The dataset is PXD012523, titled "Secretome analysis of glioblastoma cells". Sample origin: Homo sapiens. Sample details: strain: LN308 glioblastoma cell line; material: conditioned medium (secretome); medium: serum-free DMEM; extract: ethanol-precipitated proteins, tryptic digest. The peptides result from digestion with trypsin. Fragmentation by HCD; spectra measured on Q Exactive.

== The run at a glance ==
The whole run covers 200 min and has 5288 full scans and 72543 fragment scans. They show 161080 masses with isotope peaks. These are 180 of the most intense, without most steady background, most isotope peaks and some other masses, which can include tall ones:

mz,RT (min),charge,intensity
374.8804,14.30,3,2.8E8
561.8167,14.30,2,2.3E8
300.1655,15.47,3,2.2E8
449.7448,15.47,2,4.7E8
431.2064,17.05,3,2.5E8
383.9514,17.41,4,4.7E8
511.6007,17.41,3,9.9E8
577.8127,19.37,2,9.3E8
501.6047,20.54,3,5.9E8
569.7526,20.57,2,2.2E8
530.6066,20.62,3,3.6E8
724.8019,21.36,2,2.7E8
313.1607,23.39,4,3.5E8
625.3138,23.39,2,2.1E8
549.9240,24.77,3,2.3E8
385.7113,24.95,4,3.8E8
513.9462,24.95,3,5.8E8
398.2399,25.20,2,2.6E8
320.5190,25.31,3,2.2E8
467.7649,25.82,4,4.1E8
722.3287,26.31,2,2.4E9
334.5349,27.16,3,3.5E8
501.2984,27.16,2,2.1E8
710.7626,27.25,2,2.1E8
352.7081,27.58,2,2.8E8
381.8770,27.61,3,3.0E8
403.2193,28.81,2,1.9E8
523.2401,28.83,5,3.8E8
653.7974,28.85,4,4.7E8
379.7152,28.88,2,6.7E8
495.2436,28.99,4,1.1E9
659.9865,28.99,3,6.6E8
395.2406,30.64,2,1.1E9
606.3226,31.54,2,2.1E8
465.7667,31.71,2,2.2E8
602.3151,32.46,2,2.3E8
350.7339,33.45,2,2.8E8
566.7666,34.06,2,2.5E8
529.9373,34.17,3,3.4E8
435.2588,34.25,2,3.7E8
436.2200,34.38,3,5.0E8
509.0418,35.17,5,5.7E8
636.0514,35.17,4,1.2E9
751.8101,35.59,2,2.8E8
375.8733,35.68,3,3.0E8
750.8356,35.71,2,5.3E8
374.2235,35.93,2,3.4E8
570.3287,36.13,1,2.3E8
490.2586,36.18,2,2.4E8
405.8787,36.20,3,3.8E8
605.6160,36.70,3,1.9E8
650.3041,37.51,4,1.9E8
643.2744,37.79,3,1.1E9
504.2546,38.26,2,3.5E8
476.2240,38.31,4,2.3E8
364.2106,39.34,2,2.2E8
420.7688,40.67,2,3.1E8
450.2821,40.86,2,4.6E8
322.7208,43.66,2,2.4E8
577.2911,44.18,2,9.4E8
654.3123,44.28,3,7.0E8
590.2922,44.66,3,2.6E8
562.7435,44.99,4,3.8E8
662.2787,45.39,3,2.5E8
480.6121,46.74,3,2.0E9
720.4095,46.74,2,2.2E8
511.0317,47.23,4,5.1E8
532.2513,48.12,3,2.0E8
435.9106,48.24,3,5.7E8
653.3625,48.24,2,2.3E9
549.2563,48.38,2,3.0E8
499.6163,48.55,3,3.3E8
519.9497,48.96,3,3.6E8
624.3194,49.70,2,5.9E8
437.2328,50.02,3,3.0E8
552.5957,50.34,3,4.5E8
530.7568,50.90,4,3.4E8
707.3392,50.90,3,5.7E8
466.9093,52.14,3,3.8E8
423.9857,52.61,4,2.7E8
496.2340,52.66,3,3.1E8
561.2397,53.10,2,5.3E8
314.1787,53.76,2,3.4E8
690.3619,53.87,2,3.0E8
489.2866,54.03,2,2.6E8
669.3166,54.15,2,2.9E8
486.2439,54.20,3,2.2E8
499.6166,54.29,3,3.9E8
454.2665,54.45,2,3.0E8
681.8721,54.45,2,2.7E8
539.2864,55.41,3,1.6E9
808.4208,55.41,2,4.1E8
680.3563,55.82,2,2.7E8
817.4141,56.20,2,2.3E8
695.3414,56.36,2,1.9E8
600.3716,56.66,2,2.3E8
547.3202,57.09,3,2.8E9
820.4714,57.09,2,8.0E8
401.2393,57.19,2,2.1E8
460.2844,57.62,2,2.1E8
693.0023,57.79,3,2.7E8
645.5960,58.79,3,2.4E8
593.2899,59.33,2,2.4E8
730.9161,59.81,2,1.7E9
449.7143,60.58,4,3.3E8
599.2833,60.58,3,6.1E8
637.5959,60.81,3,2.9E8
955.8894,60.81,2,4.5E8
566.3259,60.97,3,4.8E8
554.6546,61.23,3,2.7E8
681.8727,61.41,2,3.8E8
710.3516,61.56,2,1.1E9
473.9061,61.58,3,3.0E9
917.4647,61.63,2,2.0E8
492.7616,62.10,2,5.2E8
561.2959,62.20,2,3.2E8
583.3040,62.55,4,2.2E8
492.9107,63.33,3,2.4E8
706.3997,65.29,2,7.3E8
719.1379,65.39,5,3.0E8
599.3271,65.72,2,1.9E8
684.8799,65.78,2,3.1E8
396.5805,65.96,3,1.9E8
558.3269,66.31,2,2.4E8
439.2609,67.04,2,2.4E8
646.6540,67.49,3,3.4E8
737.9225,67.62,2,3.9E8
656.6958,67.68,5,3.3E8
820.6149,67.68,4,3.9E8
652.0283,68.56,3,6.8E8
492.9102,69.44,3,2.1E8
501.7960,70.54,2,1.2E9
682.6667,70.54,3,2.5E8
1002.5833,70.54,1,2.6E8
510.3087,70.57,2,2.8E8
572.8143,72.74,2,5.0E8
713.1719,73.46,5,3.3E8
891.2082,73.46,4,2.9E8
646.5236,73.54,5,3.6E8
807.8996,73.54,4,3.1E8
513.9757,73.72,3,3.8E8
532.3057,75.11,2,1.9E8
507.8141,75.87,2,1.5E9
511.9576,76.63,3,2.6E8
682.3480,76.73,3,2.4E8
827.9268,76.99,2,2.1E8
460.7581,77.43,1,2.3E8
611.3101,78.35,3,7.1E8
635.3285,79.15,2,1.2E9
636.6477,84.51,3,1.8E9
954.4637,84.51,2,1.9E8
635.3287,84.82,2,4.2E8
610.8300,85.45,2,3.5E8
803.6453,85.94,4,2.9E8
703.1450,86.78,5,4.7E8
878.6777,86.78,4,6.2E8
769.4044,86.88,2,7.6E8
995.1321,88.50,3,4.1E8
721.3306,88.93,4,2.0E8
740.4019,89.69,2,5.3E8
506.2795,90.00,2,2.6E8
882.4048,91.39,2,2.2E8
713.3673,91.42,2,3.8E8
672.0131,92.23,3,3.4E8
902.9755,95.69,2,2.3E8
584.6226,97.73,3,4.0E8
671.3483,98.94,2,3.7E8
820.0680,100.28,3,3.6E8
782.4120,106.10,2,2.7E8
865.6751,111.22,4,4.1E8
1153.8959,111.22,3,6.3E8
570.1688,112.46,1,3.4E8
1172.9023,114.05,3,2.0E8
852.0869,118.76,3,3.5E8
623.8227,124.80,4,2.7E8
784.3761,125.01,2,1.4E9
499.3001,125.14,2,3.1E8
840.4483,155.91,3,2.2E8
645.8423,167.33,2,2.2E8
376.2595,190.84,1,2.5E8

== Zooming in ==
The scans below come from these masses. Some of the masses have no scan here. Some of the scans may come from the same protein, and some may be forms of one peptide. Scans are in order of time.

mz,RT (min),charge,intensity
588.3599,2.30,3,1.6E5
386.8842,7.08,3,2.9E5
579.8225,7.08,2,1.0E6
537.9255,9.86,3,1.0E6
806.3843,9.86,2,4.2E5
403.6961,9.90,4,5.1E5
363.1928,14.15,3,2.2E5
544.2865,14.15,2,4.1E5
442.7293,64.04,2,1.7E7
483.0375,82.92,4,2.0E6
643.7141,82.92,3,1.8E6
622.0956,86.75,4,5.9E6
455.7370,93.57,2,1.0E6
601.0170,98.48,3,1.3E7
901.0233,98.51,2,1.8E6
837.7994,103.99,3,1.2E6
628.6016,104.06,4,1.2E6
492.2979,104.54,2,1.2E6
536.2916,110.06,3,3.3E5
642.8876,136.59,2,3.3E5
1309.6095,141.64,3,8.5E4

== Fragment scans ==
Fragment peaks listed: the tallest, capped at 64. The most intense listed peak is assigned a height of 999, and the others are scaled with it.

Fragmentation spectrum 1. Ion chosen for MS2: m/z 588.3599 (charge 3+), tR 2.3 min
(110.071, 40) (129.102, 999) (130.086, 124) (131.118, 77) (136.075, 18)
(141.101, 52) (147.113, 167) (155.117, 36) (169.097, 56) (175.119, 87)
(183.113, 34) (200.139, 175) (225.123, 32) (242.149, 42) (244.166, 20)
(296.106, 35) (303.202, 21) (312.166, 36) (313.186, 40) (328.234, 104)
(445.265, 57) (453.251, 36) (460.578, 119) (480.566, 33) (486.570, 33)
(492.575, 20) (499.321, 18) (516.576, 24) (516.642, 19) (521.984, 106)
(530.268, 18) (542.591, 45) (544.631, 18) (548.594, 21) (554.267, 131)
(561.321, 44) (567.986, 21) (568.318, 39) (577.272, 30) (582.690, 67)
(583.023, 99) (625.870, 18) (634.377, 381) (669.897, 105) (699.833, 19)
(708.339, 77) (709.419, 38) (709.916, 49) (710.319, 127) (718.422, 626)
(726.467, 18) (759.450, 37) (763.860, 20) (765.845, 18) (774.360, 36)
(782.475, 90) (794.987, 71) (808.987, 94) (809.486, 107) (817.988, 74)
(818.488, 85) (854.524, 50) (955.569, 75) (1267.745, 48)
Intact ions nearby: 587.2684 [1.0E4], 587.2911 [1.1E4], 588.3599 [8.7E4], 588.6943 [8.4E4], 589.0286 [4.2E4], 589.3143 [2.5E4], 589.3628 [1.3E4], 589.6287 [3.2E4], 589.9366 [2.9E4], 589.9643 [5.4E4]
What each peak is: [(129.102, "y1-H2O"), (718.422, "y14++"), (634.377, "y12++"), (200.139, "b2"), (147.113, "y1"), (130.086, "y1-NH3"), (809.486, "b16++ isotope"), (521.984, "y15+++"), (669.897, "y13++"), (328.234, "b3"), (583.023, "p-NH3+++ isotope"), (808.987, "b16++"), (782.475, "y15++"), (818.488, "y16++ isotope"), (955.569, "y9"), (817.988, "y16++"), (582.690, "p-NH3+++"), (169.097, "int PA"), (141.101, "int PA-CO"), (854.524, "y8"), (709.916, "y14-NH3++"), (1267.745, "y12"), (313.186, "int PSK"), (709.419, "y14-H2O++"), (759.450, "b15++"), (183.113, "b2-NH3"), (303.202, "y3"), (726.467, "y7"), (625.870, "y12-NH3++"), (499.321, "y5")]
Putative peptide: KAKPAPSKTQARPVGVK (99%)

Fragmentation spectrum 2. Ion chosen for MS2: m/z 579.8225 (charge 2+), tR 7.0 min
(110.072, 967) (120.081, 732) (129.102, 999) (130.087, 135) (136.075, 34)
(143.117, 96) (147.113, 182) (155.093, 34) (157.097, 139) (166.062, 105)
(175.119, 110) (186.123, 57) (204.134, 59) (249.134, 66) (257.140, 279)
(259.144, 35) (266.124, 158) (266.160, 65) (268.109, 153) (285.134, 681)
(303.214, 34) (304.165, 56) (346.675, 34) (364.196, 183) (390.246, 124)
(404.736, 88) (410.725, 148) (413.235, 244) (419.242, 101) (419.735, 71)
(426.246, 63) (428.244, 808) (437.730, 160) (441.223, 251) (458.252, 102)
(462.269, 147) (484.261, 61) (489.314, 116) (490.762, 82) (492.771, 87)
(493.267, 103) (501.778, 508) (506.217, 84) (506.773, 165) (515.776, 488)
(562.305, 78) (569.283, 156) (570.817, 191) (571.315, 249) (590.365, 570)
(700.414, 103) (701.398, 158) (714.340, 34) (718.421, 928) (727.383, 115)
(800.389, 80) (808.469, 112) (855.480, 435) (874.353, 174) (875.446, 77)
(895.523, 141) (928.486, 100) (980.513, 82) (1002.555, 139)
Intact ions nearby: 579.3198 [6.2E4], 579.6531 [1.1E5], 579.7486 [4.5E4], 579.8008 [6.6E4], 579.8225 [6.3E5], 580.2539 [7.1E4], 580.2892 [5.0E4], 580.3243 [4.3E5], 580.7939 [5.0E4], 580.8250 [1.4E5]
What each peak is: [(129.102, "a2"), (110.072, "H immonium"), (718.421, "y6"), (428.244, "y7++"), (120.081, "F immonium"), (285.134, "int FH"), (590.365, "y5"), (501.778, "y8++"), (855.480, "y7"), (257.140, "int FH-CO"), (441.223, "b4"), (571.315, "p-NH3++"), (570.817, "p-H2O++"), (147.113, "y1"), (506.773, "b9++"), (701.398, "y6-NH3"), (266.124, "int HQ"), (569.283, "b5"), (157.097, "b2"), (1002.555, "y8"), (130.087, "y1-NH3"), (390.246, "y3"), (489.314, "y4"), (493.267, "y8-NH3++"), (700.414, "y6-H2O"), (419.242, "y7-H2O++"), (492.771, "y8-H2O++"), (304.165, "b3"), (303.214, "y2")]
Putative peptide: GVFHQTVSRK (99%)

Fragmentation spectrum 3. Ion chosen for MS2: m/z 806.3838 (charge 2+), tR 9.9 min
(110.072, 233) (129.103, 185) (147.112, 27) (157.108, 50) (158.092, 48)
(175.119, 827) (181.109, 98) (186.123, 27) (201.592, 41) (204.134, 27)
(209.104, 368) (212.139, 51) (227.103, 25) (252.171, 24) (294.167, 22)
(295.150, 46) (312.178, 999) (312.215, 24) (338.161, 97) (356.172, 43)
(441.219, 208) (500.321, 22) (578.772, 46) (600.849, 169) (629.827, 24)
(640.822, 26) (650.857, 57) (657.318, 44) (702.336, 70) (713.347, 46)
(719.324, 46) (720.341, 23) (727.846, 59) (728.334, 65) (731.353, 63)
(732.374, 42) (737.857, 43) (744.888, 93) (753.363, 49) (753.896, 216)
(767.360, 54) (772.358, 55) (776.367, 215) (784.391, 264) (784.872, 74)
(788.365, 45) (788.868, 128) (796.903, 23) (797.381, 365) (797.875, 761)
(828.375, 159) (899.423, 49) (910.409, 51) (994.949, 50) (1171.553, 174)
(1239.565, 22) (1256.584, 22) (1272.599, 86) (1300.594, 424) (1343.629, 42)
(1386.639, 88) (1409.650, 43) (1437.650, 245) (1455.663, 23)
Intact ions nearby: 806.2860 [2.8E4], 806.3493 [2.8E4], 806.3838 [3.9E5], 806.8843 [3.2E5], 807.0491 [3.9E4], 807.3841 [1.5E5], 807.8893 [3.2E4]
What each peak is: [(312.178, "y2"), (175.119, "y1"), (797.875, "p-NH3++"), (1300.594, "b12"), (209.104, "b2"), (797.381, "p-H2O++"), (784.391, "y6"), (1437.650, "b13"), (110.072, "H immonium"), (441.219, "y3"), (1171.553, "b11"), (828.375, "b8"), (181.109, "a2"), (338.161, "b3-H2O"), (1386.639, "y12-NH3"), (1272.599, "a12"), (702.336, "y12++"), (157.108, "y1-H2O"), (899.423, "y7"), (158.092, "y1-NH3"), (295.150, "y2-NH3"), (713.347, "b7"), (719.324, "b13++"), (356.172, "b3"), (1409.650, "a13"), (737.857, "y13++"), (294.167, "y2-H2O"), (1239.565, "y11-NH3")]
Putative peptide: HAFSGGRDTIEEHR (99%)

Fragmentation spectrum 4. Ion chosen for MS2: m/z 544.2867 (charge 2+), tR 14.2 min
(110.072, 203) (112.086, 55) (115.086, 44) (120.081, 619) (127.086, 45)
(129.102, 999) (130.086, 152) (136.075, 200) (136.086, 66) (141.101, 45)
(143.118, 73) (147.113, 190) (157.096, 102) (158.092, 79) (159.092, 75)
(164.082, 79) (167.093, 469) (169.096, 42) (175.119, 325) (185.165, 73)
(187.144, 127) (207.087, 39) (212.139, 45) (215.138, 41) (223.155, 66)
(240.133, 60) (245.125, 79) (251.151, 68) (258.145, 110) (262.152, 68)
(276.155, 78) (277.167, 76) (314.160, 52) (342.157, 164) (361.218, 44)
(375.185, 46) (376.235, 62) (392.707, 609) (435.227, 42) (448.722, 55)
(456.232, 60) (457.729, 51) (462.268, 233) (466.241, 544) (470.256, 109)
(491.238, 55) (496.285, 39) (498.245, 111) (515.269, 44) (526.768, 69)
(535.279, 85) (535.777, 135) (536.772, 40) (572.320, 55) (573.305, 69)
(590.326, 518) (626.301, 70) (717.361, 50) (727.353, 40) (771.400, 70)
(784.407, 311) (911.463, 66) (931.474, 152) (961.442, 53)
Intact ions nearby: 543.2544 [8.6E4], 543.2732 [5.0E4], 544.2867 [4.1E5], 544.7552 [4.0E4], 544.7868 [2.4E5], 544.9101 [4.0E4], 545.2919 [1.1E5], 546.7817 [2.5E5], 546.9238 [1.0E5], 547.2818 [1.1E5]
Against scan 2, this peptide measures about 71.07 Da lighter. Recurring here: that scan's b2. Moved by the same mass, divided by the ion's charge: that scan's y7 to 784.407 (y6 here), y7++ to 392.707 (y6++ here), y8 to 931.474 (y7 here), y8++ to 466.241 (y7++ here).
What each peak is: [(129.102, "a2"), (120.081, "F immonium"), (392.707, "y6++"), (466.241, "y7++"), (590.326, "y5"), (175.119, "y1"), (784.407, "y6"), (462.268, "y4"), (110.072, "H immonium"), (342.157, "int FH(cam)"), (931.474, "y7"), (535.777, "p-NH3++"), (498.245, "b4"), (157.096, "b2"), (535.279, "p-H2O++"), (245.125, "y2-NH3"), (158.092, "y1-NH3"), (626.301, "b5"), (573.305, "y5-NH3"), (262.152, "y2"), (572.320, "y5-H2O"), (448.722, "b8-NH3++"), (112.086, "R-NH3 immonium"), (314.160, "int FH(cam)-CO"), (457.729, "y7-NH3++"), (361.218, "y3"), (727.353, "b6")]
Putative peptide: GVFH(cam)QTVSR (90%)

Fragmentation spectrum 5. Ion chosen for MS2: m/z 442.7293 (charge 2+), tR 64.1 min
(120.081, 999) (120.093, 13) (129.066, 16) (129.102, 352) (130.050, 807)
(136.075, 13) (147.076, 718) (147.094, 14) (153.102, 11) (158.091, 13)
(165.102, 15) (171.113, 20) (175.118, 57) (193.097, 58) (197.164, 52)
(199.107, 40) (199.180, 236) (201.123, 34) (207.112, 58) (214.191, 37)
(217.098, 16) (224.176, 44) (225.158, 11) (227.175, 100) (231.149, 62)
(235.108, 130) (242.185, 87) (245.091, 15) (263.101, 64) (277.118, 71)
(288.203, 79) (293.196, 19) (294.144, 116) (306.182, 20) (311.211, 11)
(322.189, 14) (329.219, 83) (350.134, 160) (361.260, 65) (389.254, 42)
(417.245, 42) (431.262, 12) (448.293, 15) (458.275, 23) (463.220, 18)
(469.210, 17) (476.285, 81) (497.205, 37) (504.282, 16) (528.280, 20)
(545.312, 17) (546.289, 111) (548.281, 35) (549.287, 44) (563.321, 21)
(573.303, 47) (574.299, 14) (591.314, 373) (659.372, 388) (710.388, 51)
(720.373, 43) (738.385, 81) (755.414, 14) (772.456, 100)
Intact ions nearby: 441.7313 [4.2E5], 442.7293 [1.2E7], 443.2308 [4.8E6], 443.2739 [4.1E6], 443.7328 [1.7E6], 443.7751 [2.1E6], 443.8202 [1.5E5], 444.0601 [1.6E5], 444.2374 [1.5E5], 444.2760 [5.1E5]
What each peak is: [(120.081, "F immonium"), (130.050, "y1-NH3"), (147.076, "y1"), (591.314, "b5"), (350.134, "int SFD"), (235.108, "int SF"), (294.144, "y2"), (242.185, "b2"), (329.219, "b3"), (738.385, "b6"), (476.285, "b4"), (277.118, "y2-NH3"), (263.101, "int FD"), (207.112, "int SF-CO"), (710.388, "a6"), (573.303, "b5-H2O"), (224.176, "b2-H2O"), (720.373, "b6-H2O"), (497.205, "int SFDF"), (214.191, "a2"), (201.123, "int LS"), (458.275, "b4-H2O"), (563.321, "a5"), (463.220, "int LSFD"), (129.066, "y1-H2O"), (217.098, "int SF-H2O"), (448.293, "a4"), (225.158, "b2-NH3"), (311.211, "b3-H2O")]
Putative peptide: KLSFDFQ (99%)

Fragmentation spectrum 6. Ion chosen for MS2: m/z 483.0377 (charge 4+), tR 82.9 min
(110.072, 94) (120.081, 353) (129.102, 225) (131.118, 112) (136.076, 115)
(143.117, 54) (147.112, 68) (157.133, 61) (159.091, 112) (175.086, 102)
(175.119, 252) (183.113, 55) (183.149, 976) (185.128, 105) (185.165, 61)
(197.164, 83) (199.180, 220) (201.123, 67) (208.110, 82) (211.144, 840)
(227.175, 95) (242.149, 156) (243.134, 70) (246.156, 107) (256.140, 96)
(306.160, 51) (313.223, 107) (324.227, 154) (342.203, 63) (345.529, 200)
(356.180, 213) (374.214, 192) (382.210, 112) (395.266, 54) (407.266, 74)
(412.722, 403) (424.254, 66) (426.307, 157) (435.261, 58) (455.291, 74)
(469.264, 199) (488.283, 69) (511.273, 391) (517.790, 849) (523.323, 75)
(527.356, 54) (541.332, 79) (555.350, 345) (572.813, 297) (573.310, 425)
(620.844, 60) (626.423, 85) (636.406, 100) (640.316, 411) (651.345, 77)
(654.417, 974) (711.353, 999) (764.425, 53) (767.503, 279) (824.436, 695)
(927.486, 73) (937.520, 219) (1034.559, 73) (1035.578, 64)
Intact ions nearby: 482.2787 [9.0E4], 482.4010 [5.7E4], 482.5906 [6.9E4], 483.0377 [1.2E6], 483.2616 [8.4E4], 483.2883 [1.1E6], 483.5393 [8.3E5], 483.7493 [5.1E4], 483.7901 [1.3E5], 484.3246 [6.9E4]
What each peak is: [(711.353, "y6"), (183.149, "int PL-CO"), (654.417, "b6"), (517.790, "y9++"), (211.144, "int PL"), (824.436, "y7"), (573.310, "y10-NH3++"), (640.316, "y5"), (412.722, "y7++"), (511.273, "y4"), (555.350, "b5"), (572.813, "y10-H2O++"), (767.503, "b7"), (175.119, "y1"), (199.180, "int LI-CO"), (937.520, "y8"), (356.180, "y6++"), (345.529, "y9+++"), (469.264, "y8++"), (374.214, "y3"), (426.307, "b4"), (242.149, "int LQ"), (324.227, "int PLI"), (246.156, "y2"), (313.223, "b3"), (185.128, "int AL"), (636.406, "b6-H2O"), (256.140, "y4++"), (227.175, "int LI"), (110.072, "H immonium"), (626.423, "a6"), (243.134, "int IE"), (342.203, "int IEV"), (157.133, "int AL-CO"), (183.113, "b2-NH3"), (395.266, "int PLIA"), (527.356, "a5")]
Putative peptide: KALIEVLQPLIAEHQAR (99%)

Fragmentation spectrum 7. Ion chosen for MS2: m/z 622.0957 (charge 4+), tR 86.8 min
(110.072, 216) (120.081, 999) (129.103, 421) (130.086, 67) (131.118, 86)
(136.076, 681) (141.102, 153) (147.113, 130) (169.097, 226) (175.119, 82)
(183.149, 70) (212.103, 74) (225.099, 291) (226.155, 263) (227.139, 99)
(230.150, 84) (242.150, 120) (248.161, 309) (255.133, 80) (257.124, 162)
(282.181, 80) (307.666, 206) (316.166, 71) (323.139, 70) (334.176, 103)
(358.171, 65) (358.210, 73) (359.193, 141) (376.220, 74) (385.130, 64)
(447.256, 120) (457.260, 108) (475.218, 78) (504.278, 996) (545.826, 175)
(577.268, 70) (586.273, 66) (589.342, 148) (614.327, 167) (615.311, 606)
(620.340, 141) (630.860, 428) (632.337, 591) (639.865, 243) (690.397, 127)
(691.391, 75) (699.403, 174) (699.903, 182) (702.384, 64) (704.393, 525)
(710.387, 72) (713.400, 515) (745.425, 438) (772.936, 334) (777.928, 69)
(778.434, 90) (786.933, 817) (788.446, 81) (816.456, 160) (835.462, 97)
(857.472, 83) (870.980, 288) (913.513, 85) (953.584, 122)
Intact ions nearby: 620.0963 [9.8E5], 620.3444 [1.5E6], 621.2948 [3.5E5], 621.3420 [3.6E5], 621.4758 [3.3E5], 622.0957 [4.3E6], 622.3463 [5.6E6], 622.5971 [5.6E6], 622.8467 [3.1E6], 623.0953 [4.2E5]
What each peak is: [(120.081, "F immonium"), (504.278, "y5"), (786.933, "b14++"), (136.076, "Y immonium"), (615.311, "y6-NH3"), (632.337, "y6"), (704.393, "b13-H2O++"), (713.400, "b13++"), (745.425, "y7"), (630.860, "b12-H2O++"), (129.103, "y1-H2O"), (248.161, "y2"), (225.099, "int HS"), (870.980, "b16++"), (226.155, "int PK"), (639.865, "b12++"), (169.097, "int PA"), (110.072, "H immonium"), (307.666, "y6-H2O++"), (545.826, "b10++"), (614.327, "y6-H2O"), (257.124, "int QGA"), (816.456, "y8"), (141.102, "int PA-CO"), (589.342, "b11++"), (359.193, "y3-NH3"), (147.113, "y1"), (953.584, "b9"), (447.256, "y4"), (242.150, "int LQ"), (457.260, "y9++"), (334.176, "b3"), (835.462, "b15++"), (778.434, "b14-H2O++ isotope"), (913.513, "y9"), (230.150, "y2-H2O"), (282.181, "int PAL"), (376.220, "y3"), (358.210, "y3-H2O"), (710.387, "b7-NH3"), (316.166, "b3-H2O"), (777.928, "b14-H2O++"), (130.086, "y1-NH3"), (358.171, "int GAQT")]
Putative peptide: IGYPKPALLHSTFFPALQGAQTK (99%)

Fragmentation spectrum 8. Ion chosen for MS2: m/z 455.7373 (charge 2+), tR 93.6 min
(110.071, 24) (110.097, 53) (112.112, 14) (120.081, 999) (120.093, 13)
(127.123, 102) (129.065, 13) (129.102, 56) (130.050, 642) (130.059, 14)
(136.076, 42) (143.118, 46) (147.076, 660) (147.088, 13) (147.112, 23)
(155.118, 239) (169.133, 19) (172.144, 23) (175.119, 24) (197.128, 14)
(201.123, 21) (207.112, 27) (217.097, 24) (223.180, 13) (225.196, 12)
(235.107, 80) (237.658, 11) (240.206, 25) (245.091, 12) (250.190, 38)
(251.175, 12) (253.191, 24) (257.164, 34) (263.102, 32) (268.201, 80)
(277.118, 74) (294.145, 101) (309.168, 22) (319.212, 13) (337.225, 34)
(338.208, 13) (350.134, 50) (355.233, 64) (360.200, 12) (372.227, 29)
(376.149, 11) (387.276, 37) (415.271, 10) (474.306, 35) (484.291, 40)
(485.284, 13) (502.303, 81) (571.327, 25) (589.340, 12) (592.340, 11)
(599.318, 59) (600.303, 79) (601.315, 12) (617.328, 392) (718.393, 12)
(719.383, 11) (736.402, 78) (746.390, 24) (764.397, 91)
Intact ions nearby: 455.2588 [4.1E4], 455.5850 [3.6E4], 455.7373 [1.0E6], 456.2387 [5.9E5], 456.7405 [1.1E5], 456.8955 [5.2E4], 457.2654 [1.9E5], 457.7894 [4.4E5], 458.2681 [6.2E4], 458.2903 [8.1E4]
Compared with scan 5, this peptide measures about 26.02 Da heavier. The peaks in common include scan 5's y1 and y2. Shifted by that mass: that scan's b2 to 268.201, b3 to 355.233, b4 to 502.303, b5 to 617.328, b6 to 764.397.
What each peak is: [(120.081, "F immonium"), (147.076, "y1"), (130.050, "y1-NH3"), (617.328, "b5"), (155.118, "b1"), (127.123, "a1"), (294.145, "y2"), (764.397, "b6"), (502.303, "b4"), (268.201, "b2"), (235.107, "int SF"), (600.303, "b5-NH3"), (736.402, "a6"), (277.118, "y2-NH3"), (355.233, "b3"), (599.318, "b5-H2O"), (350.134, "int SFD"), (484.291, "b4-H2O"), (250.190, "b2-H2O"), (474.306, "a4"), (337.225, "b3-H2O"), (263.102, "int FD"), (207.112, "int SF-CO"), (240.206, "a2"), (746.390, "b6-H2O"), (217.097, "int SF-H2O"), (309.168, "b5++"), (201.123, "int LS"), (338.208, "b3-NH3"), (129.065, "y1-H2O"), (251.175, "b2-NH3")]
Putative peptide: (+26)-KLSFDFQ (90%)

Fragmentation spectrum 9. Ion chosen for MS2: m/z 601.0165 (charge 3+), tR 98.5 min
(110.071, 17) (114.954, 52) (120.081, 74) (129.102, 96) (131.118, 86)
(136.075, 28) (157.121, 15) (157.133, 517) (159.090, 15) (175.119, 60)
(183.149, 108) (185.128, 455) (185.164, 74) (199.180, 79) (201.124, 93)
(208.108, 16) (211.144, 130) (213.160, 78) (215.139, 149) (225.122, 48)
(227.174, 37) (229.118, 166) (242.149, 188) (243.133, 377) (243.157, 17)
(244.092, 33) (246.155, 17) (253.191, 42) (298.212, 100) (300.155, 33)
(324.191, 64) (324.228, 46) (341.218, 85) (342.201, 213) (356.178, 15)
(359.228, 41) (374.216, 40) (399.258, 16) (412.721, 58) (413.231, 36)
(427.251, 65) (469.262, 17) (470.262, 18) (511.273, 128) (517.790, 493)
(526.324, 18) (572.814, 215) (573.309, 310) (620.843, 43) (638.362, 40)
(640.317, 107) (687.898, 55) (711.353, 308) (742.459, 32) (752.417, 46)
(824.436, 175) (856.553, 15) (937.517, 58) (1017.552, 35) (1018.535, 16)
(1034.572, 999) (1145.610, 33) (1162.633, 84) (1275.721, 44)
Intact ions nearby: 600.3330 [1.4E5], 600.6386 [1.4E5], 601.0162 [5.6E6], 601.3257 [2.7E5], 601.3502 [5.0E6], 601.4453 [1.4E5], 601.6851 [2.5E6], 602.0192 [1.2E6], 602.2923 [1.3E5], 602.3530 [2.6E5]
Against scan 6, this peptide measures about 128.09 Da lighter. Recurring here: scan 6's y5, y6, y6++, y7, y7++, y8, y8++ and y9++. Shifted by that mass: scan 6's b3 to 185.128 (b2 here), b4 to 298.212 (b3 here), b5 to 427.251 (b4 here), b6 to 526.324 (b5 here).
What each peak is: [(1034.572, "y9"), (157.133, "a2"), (517.790, "y9++"), (185.128, "b2"), (243.133, "int IE"), (573.309, "y10-NH3++"), (711.353, "y6"), (572.814, "y10-H2O++"), (342.201, "int IEV"), (242.149, "int LQ"), (824.436, "y7"), (229.118, "int EV"), (215.139, "int IE-CO"), (211.144, "int PL"), (511.273, "y4"), (183.149, "int PL-CO"), (640.317, "y5"), (298.212, "b3"), (201.124, "int EV-CO"), (341.218, "int VLQ"), (1162.633, "y10"), (199.180, "int LI-CO"), (213.160, "int VL"), (185.164, "int VL-CO"), (427.251, "b4"), (324.191, "int IEV-H2O"), (175.119, "y1"), (412.721, "y7++"), (937.517, "y8"), (687.898, "y12++"), (225.122, "int IE-H2O"), (752.417, "y13++"), (324.228, "int PLI"), (1275.721, "y11"), (374.216, "y3"), (638.362, "y11++"), (227.174, "int LI"), (1017.552, "y9-NH3"), (1145.610, "y10-NH3"), (470.262, "int EVLQ"), (526.324, "b5"), (246.155, "y2"), (469.262, "y8++"), (110.071, "H immonium"), (399.258, "a4"), (356.178, "y6++")]
Putative peptide: ALIEVLQPLIAEHQAR (99%)

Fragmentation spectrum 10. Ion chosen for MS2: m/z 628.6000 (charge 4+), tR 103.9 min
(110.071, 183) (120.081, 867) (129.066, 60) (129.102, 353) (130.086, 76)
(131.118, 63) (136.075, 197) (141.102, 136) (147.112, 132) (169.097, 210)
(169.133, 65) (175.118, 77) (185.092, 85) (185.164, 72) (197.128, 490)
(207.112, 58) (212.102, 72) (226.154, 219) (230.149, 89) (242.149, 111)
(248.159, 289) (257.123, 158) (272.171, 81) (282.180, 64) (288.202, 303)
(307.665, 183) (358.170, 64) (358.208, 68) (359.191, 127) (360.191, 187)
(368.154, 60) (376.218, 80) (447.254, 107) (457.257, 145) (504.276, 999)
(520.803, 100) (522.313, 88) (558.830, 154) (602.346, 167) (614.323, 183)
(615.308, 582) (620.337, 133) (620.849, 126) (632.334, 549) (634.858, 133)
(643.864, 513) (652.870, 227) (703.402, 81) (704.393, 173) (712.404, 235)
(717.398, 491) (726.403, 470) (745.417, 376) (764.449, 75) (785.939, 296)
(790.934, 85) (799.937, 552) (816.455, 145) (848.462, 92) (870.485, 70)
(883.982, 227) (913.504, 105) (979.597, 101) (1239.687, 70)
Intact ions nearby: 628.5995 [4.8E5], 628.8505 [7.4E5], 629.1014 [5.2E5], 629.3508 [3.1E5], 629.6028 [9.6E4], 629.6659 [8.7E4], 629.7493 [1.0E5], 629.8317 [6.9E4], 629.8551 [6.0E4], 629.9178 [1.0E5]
Compared with scan 7, this peptide measures about 26.02 Da heavier. Recurring here: scan 7's y3, y4, y5, y6, y7, y8, y9 and y9++. Moved by the same mass, divided by the ion's charge: scan 7's b3 to 360.191, b9 to 979.597, b10++ to 558.830, b11++ to 602.346, b12++ to 652.870.
What each peak is: [(504.276, "y5"), (120.081, "F immonium"), (615.308, "y6-NH3"), (799.937, "b14++"), (632.334, "y6"), (643.864, "b12-H2O++"), (717.398, "b13-H2O++"), (197.128, "b2"), (726.403, "b13++"), (745.417, "y7"), (129.102, "y1-H2O"), (248.159, "y2"), (883.982, "b16++"), (652.870, "b12++"), (226.154, "int PK"), (169.097, "int PA"), (136.075, "Y immonium"), (360.191, "b3"), (110.071, "H immonium"), (307.665, "y6-H2O++"), (614.323, "y6-H2O"), (602.346, "b11++"), (257.123, "int QGA"), (558.830, "b10++"), (457.257, "y9++"), (816.455, "y8"), (141.102, "int PA-CO"), (147.112, "y1"), (359.191, "y3-NH3"), (242.149, "int LQ"), (447.254, "y4"), (913.504, "y9"), (979.597, "b9"), (848.462, "b15++"), (230.149, "y2-H2O"), (790.934, "b14-H2O++"), (376.218, "y3"), (130.086, "y1-NH3"), (358.208, "y3-H2O"), (169.133, "a2"), (358.170, "int GAQT"), (282.180, "int PAL"), (129.066, "int GA")]
Putative peptide: (+26)-IGYPKPALLHSTFFPALQGAQTK (85%); else other (15%)

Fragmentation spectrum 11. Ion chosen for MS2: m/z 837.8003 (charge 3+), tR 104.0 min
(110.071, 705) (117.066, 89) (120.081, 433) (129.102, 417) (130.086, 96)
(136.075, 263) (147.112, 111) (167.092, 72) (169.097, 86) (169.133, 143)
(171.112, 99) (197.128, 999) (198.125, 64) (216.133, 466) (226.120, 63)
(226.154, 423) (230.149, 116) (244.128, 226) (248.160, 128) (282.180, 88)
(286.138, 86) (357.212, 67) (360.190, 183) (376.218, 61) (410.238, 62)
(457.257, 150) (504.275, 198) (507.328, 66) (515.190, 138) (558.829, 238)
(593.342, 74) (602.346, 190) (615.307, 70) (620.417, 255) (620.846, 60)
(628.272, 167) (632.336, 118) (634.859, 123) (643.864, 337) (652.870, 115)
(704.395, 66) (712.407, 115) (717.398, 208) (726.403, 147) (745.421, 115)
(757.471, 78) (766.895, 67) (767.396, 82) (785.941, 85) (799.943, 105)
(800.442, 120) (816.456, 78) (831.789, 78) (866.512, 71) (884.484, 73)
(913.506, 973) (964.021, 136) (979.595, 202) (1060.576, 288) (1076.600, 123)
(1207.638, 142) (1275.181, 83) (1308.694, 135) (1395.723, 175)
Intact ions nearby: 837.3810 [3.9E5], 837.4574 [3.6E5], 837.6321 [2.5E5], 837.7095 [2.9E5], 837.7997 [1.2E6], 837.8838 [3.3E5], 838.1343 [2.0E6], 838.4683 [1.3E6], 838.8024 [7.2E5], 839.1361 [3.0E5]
Same neutral mass as scan 10, at another charge and at about the same time. The peaks in common include scan 10's y2, y3, y5, y6, y7, y8, y9 and y9++.
What each peak is: [(197.128, "b2"), (913.506, "y9"), (110.071, "H immonium"), (120.081, "F immonium"), (226.154, "int PK"), (129.102, "y1-H2O"), (643.864, "b12-H2O++"), (1060.576, "y10"), (136.075, "Y immonium"), (558.829, "b10++"), (244.128, "y5-NH3++"), (717.398, "b13-H2O++"), (979.595, "b9"), (504.275, "y5"), (602.346, "b11++"), (360.190, "b3"), (1395.723, "y13"), (457.257, "y9++"), (726.403, "b13++"), (169.133, "a2"), (1207.638, "y11"), (964.021, "y18++"), (1308.694, "y12"), (248.160, "y2"), (1076.600, "y20++"), (800.442, "b14++ isotope"), (632.336, "y6"), (230.149, "y2-H2O"), (652.870, "b12++"), (745.421, "y7"), (147.112, "y1"), (799.943, "b14++"), (130.086, "y1-NH3"), (282.180, "int PAL"), (169.097, "int PA"), (767.396, "y14++ isotope"), (816.456, "y8"), (831.789, "p-H2O+++"), (593.342, "b11-H2O++"), (866.512, "b8"), (615.307, "y6-NH3"), (766.895, "y14++"), (507.328, "int PKPAL"), (410.238, "int PALQ"), (376.218, "y3")]
Putative peptide: (+26)-IGYPKPALLHSTFFPALQGAQTK (80%); else other (20%)

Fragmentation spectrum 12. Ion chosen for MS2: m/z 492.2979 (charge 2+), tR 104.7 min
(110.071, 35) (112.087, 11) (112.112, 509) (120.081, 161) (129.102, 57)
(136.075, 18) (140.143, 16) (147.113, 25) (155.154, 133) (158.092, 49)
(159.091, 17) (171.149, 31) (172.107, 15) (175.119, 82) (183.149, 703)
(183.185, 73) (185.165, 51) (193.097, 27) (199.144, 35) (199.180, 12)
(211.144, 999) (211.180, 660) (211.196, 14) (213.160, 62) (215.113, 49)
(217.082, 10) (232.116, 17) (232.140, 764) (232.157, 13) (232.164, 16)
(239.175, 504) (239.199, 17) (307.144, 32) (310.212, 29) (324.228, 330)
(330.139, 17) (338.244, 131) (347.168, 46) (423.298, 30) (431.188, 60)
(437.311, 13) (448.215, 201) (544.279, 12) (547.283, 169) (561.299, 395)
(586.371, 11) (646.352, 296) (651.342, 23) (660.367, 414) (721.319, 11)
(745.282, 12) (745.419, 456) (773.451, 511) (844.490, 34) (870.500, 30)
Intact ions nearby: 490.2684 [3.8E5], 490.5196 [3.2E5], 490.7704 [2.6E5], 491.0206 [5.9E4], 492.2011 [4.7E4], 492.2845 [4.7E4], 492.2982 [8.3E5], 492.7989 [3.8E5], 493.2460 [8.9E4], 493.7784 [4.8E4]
What each peak is: [(211.144, "b2"), (232.140, "y2"), (183.149, "a2"), (773.451, "y7"), (112.112, "a1"), (660.367, "y6"), (561.299, "y5"), (324.228, "b3"), (448.215, "y4"), (175.119, "y1"), (213.160, "int LV"), (431.188, "y4-NH3"), (185.165, "int LV-CO"), (158.092, "y1-NH3"), (215.113, "y2-NH3"), (347.168, "y3"), (844.490, "y8"), (423.298, "b4"), (330.139, "y3-NH3"), (112.087, "R-NH3 immonium"), (217.082, "int TD")]
Putative peptide: (+26)-IALVITDGR (85%); else other (15%)

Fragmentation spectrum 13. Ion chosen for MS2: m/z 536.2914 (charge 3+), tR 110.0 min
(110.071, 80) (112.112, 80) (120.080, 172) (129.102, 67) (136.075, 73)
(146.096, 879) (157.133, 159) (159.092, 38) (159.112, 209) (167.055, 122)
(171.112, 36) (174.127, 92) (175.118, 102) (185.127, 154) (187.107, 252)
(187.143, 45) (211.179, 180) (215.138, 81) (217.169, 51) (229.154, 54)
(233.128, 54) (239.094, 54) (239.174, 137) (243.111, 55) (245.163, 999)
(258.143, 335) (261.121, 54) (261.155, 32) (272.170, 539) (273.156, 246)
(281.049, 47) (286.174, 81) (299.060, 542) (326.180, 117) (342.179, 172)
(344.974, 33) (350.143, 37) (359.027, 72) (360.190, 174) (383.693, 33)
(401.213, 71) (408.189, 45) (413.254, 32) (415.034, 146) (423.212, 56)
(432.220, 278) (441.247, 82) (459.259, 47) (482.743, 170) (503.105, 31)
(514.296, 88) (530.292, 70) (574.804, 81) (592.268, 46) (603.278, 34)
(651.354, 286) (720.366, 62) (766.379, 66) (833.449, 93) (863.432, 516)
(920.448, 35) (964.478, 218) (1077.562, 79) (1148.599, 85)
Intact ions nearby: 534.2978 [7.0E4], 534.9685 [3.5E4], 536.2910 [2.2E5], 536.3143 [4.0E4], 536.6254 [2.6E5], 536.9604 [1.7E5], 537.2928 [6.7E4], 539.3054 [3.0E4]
What each peak is: [(245.163, "a2"), (272.170, "y2"), (863.432, "y7"), (258.143, "int SVA"), (651.354, "y5"), (432.220, "y7++"), (187.107, "int SV"), (273.156, "b2"), (964.478, "y8"), (159.112, "int SV-CO"), (360.190, "b3"), (120.080, "F immonium"), (342.179, "b3-H2O"), (482.743, "y8++"), (157.133, "int AI-CO"), (185.127, "int AI"), (326.180, "y5++"), (175.118, "y1"), (514.296, "y4"), (1148.599, "y10"), (441.247, "b4-H2O"), (286.174, "int AIT"), (215.138, "int IT"), (574.804, "y10++"), (110.071, "H immonium"), (1077.562, "y9"), (401.213, "y3"), (530.292, "b5"), (766.379, "y6"), (423.212, "y7-H2O++"), (459.259, "b4"), (592.268, "int PDHLE"), (187.143, "int IT-CO"), (350.143, "int PDH"), (171.112, "int VA"), (383.693, "y6++")]
Putative peptide: (+26)-VFSVAITPDHLEPR (85%); else other (15%)

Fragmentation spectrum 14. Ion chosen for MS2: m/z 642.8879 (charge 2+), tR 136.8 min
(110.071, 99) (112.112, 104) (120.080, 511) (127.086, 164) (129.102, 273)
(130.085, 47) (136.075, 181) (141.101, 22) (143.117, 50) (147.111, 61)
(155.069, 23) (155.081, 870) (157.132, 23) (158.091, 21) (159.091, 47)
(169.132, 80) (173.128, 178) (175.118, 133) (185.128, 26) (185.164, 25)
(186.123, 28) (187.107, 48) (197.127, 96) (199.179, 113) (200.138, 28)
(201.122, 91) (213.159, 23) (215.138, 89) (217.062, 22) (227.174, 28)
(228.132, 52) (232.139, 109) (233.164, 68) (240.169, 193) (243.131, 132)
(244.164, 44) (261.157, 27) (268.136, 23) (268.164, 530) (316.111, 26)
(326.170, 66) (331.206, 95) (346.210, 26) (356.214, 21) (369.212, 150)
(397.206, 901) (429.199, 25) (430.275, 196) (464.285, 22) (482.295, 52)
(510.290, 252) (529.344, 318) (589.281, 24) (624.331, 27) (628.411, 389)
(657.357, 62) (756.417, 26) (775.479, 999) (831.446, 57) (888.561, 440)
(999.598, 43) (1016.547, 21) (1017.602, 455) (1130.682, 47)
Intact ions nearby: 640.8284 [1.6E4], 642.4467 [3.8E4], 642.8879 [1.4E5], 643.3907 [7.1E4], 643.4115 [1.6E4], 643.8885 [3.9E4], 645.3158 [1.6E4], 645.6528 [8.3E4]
What each peak is: [(775.479, "y7"), (397.206, "b4"), (155.081, "b2"), (268.164, "b3"), (120.080, "F immonium"), (1017.602, "y9"), (888.561, "y8"), (628.411, "y6"), (529.344, "y5"), (510.290, "b5"), (430.275, "y4"), (240.169, "a3"), (127.086, "a2"), (369.212, "a4"), (175.118, "y1"), (243.131, "int IE"), (232.139, "y2"), (331.206, "y3"), (215.138, "int IE-CO"), (233.164, "int IF-CO"), (657.357, "b6"), (482.295, "a5"), (1130.682, "y10"), (999.598, "y9-H2O"), (261.157, "int IF"), (346.210, "int FVV"), (158.091, "y1-NH3"), (356.214, "int IEI")]
Putative peptide: (+26)-AGIEIFVVVVGR (90%)

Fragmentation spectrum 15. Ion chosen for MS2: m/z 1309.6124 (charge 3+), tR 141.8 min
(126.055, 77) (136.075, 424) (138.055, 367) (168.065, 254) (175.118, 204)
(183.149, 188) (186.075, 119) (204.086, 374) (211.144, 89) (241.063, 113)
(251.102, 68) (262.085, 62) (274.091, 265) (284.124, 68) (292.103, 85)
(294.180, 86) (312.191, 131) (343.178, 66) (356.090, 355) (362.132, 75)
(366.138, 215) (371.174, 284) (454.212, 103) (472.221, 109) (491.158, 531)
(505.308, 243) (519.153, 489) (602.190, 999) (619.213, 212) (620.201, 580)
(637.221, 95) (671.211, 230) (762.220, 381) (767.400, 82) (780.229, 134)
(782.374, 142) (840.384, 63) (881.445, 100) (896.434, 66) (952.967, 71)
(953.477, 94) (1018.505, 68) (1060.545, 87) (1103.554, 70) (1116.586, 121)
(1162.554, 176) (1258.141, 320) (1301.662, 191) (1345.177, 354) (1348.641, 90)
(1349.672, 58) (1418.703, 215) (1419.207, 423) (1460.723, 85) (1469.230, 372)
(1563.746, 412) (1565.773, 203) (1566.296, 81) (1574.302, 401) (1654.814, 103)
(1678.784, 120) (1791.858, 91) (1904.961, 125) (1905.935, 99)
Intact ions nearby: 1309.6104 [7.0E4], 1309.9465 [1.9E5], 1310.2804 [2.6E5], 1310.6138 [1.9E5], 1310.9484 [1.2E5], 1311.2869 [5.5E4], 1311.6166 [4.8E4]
What each peak is: [(602.190, "b5-H2O"), (620.201, "b5"), (491.158, "a4"), (519.153, "b4"), (136.075, "Y immonium"), (1419.207, "y27++ isotope"), (1563.746, "y15"), (1574.302, "y30++"), (762.220, "b6-H2O"), (1469.230, "y28++"), (356.090, "b3"), (1345.177, "y26++"), (1258.141, "y24++"), (371.174, "int C(cam)PI"), (505.308, "y4"), (1418.703, "y27++"), (175.118, "y1"), (1565.773, "y30-NH3++"), (1301.662, "y25++"), (183.149, "int PI-CO"), (1162.554, "y10"), (782.374, "y15++"), (780.229, "b6"), (312.191, "int PIT"), (1116.586, "y21++"), (1678.784, "y16"), (241.063, "b2"), (472.221, "int TC(cam)PI"), (881.445, "y7"), (953.477, "y18++ isotope"), (1791.858, "y17"), (211.144, "int PI"), (294.180, "int PIT-H2O"), (1460.723, "y28-NH3++"), (767.400, "y6"), (952.967, "y18++"), (1018.505, "y8"), (284.124, "int PAD"), (896.434, "y17++"), (262.085, "int TC(cam)")]
Putative peptide: C(pyrocam)PDYTC(cam)PITFSSPADITILLDGSASVGSHNFDTTKR (75%); else other (25%)

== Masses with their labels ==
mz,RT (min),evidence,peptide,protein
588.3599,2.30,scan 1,KAKPAPSKTQARPVGVK,AHSA1
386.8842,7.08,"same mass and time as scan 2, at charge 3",GVFHQTVSRK,COL6A1
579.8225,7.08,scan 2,GVFHQTVSRK,COL6A1
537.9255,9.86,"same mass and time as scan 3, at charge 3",HAFSGGRDTIEEHR,WARS1
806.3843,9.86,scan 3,HAFSGGRDTIEEHR,WARS1
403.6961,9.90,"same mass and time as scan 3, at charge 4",HAFSGGRDTIEEHR,WARS1
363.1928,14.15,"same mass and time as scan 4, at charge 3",GVFH(cam)QTVSR,COL6A1
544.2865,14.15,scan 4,GVFH(cam)QTVSR,COL6A1
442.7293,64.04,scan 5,KLSFDFQ,WARS1
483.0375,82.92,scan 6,KALIEVLQPLIAEHQAR,WARS1
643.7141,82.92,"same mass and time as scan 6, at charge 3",KALIEVLQPLIAEHQAR,WARS1
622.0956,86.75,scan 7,IGYPKPALLHSTFFPALQGAQTK,WARS1
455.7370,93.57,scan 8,(+26)-KLSFDFQ,WARS1
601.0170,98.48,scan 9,ALIEVLQPLIAEHQAR,WARS1
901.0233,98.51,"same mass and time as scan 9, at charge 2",ALIEVLQPLIAEHQAR,WARS1
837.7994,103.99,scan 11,(+26)-IGYPKPALLHSTFFPALQGAQTK (uncertain),"WARS1, if the peptide is right"
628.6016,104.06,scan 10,(+26)-IGYPKPALLHSTFFPALQGAQTK,WARS1
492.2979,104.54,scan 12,(+26)-IALVITDGR,COL6A1
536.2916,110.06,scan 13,(+26)-VFSVAITPDHLEPR,COL6A1
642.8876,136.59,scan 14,(+26)-AGIEIFVVVVGR,COL6A1
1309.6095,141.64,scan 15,C(pyrocam)PDYTC(cam)PITFSSPADITILLDGSASVGSHNFDTTKR (uncertain),"COL6A1, if the peptide is right"

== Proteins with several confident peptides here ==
- Scans 2, 4, 12, 13 and 14: 5 peptides of Collagen alpha-1(VI) chain (COL6A1, P12109). These scans cover residues 186-199, 723-731, 965-976 and 1015-1024 of its 1028 residues. Scan 15 may belong here too.
- Scans 3, 5, 6, 7, 8, 9 and 10: 5 peptides of Tryptophan--tRNA ligase, cytoplasmic (WARS1, P23381). These scans cover residues 327-349, 375-388, 432-448 and 465-471 of its 471 residues. Scan 11 may belong here too.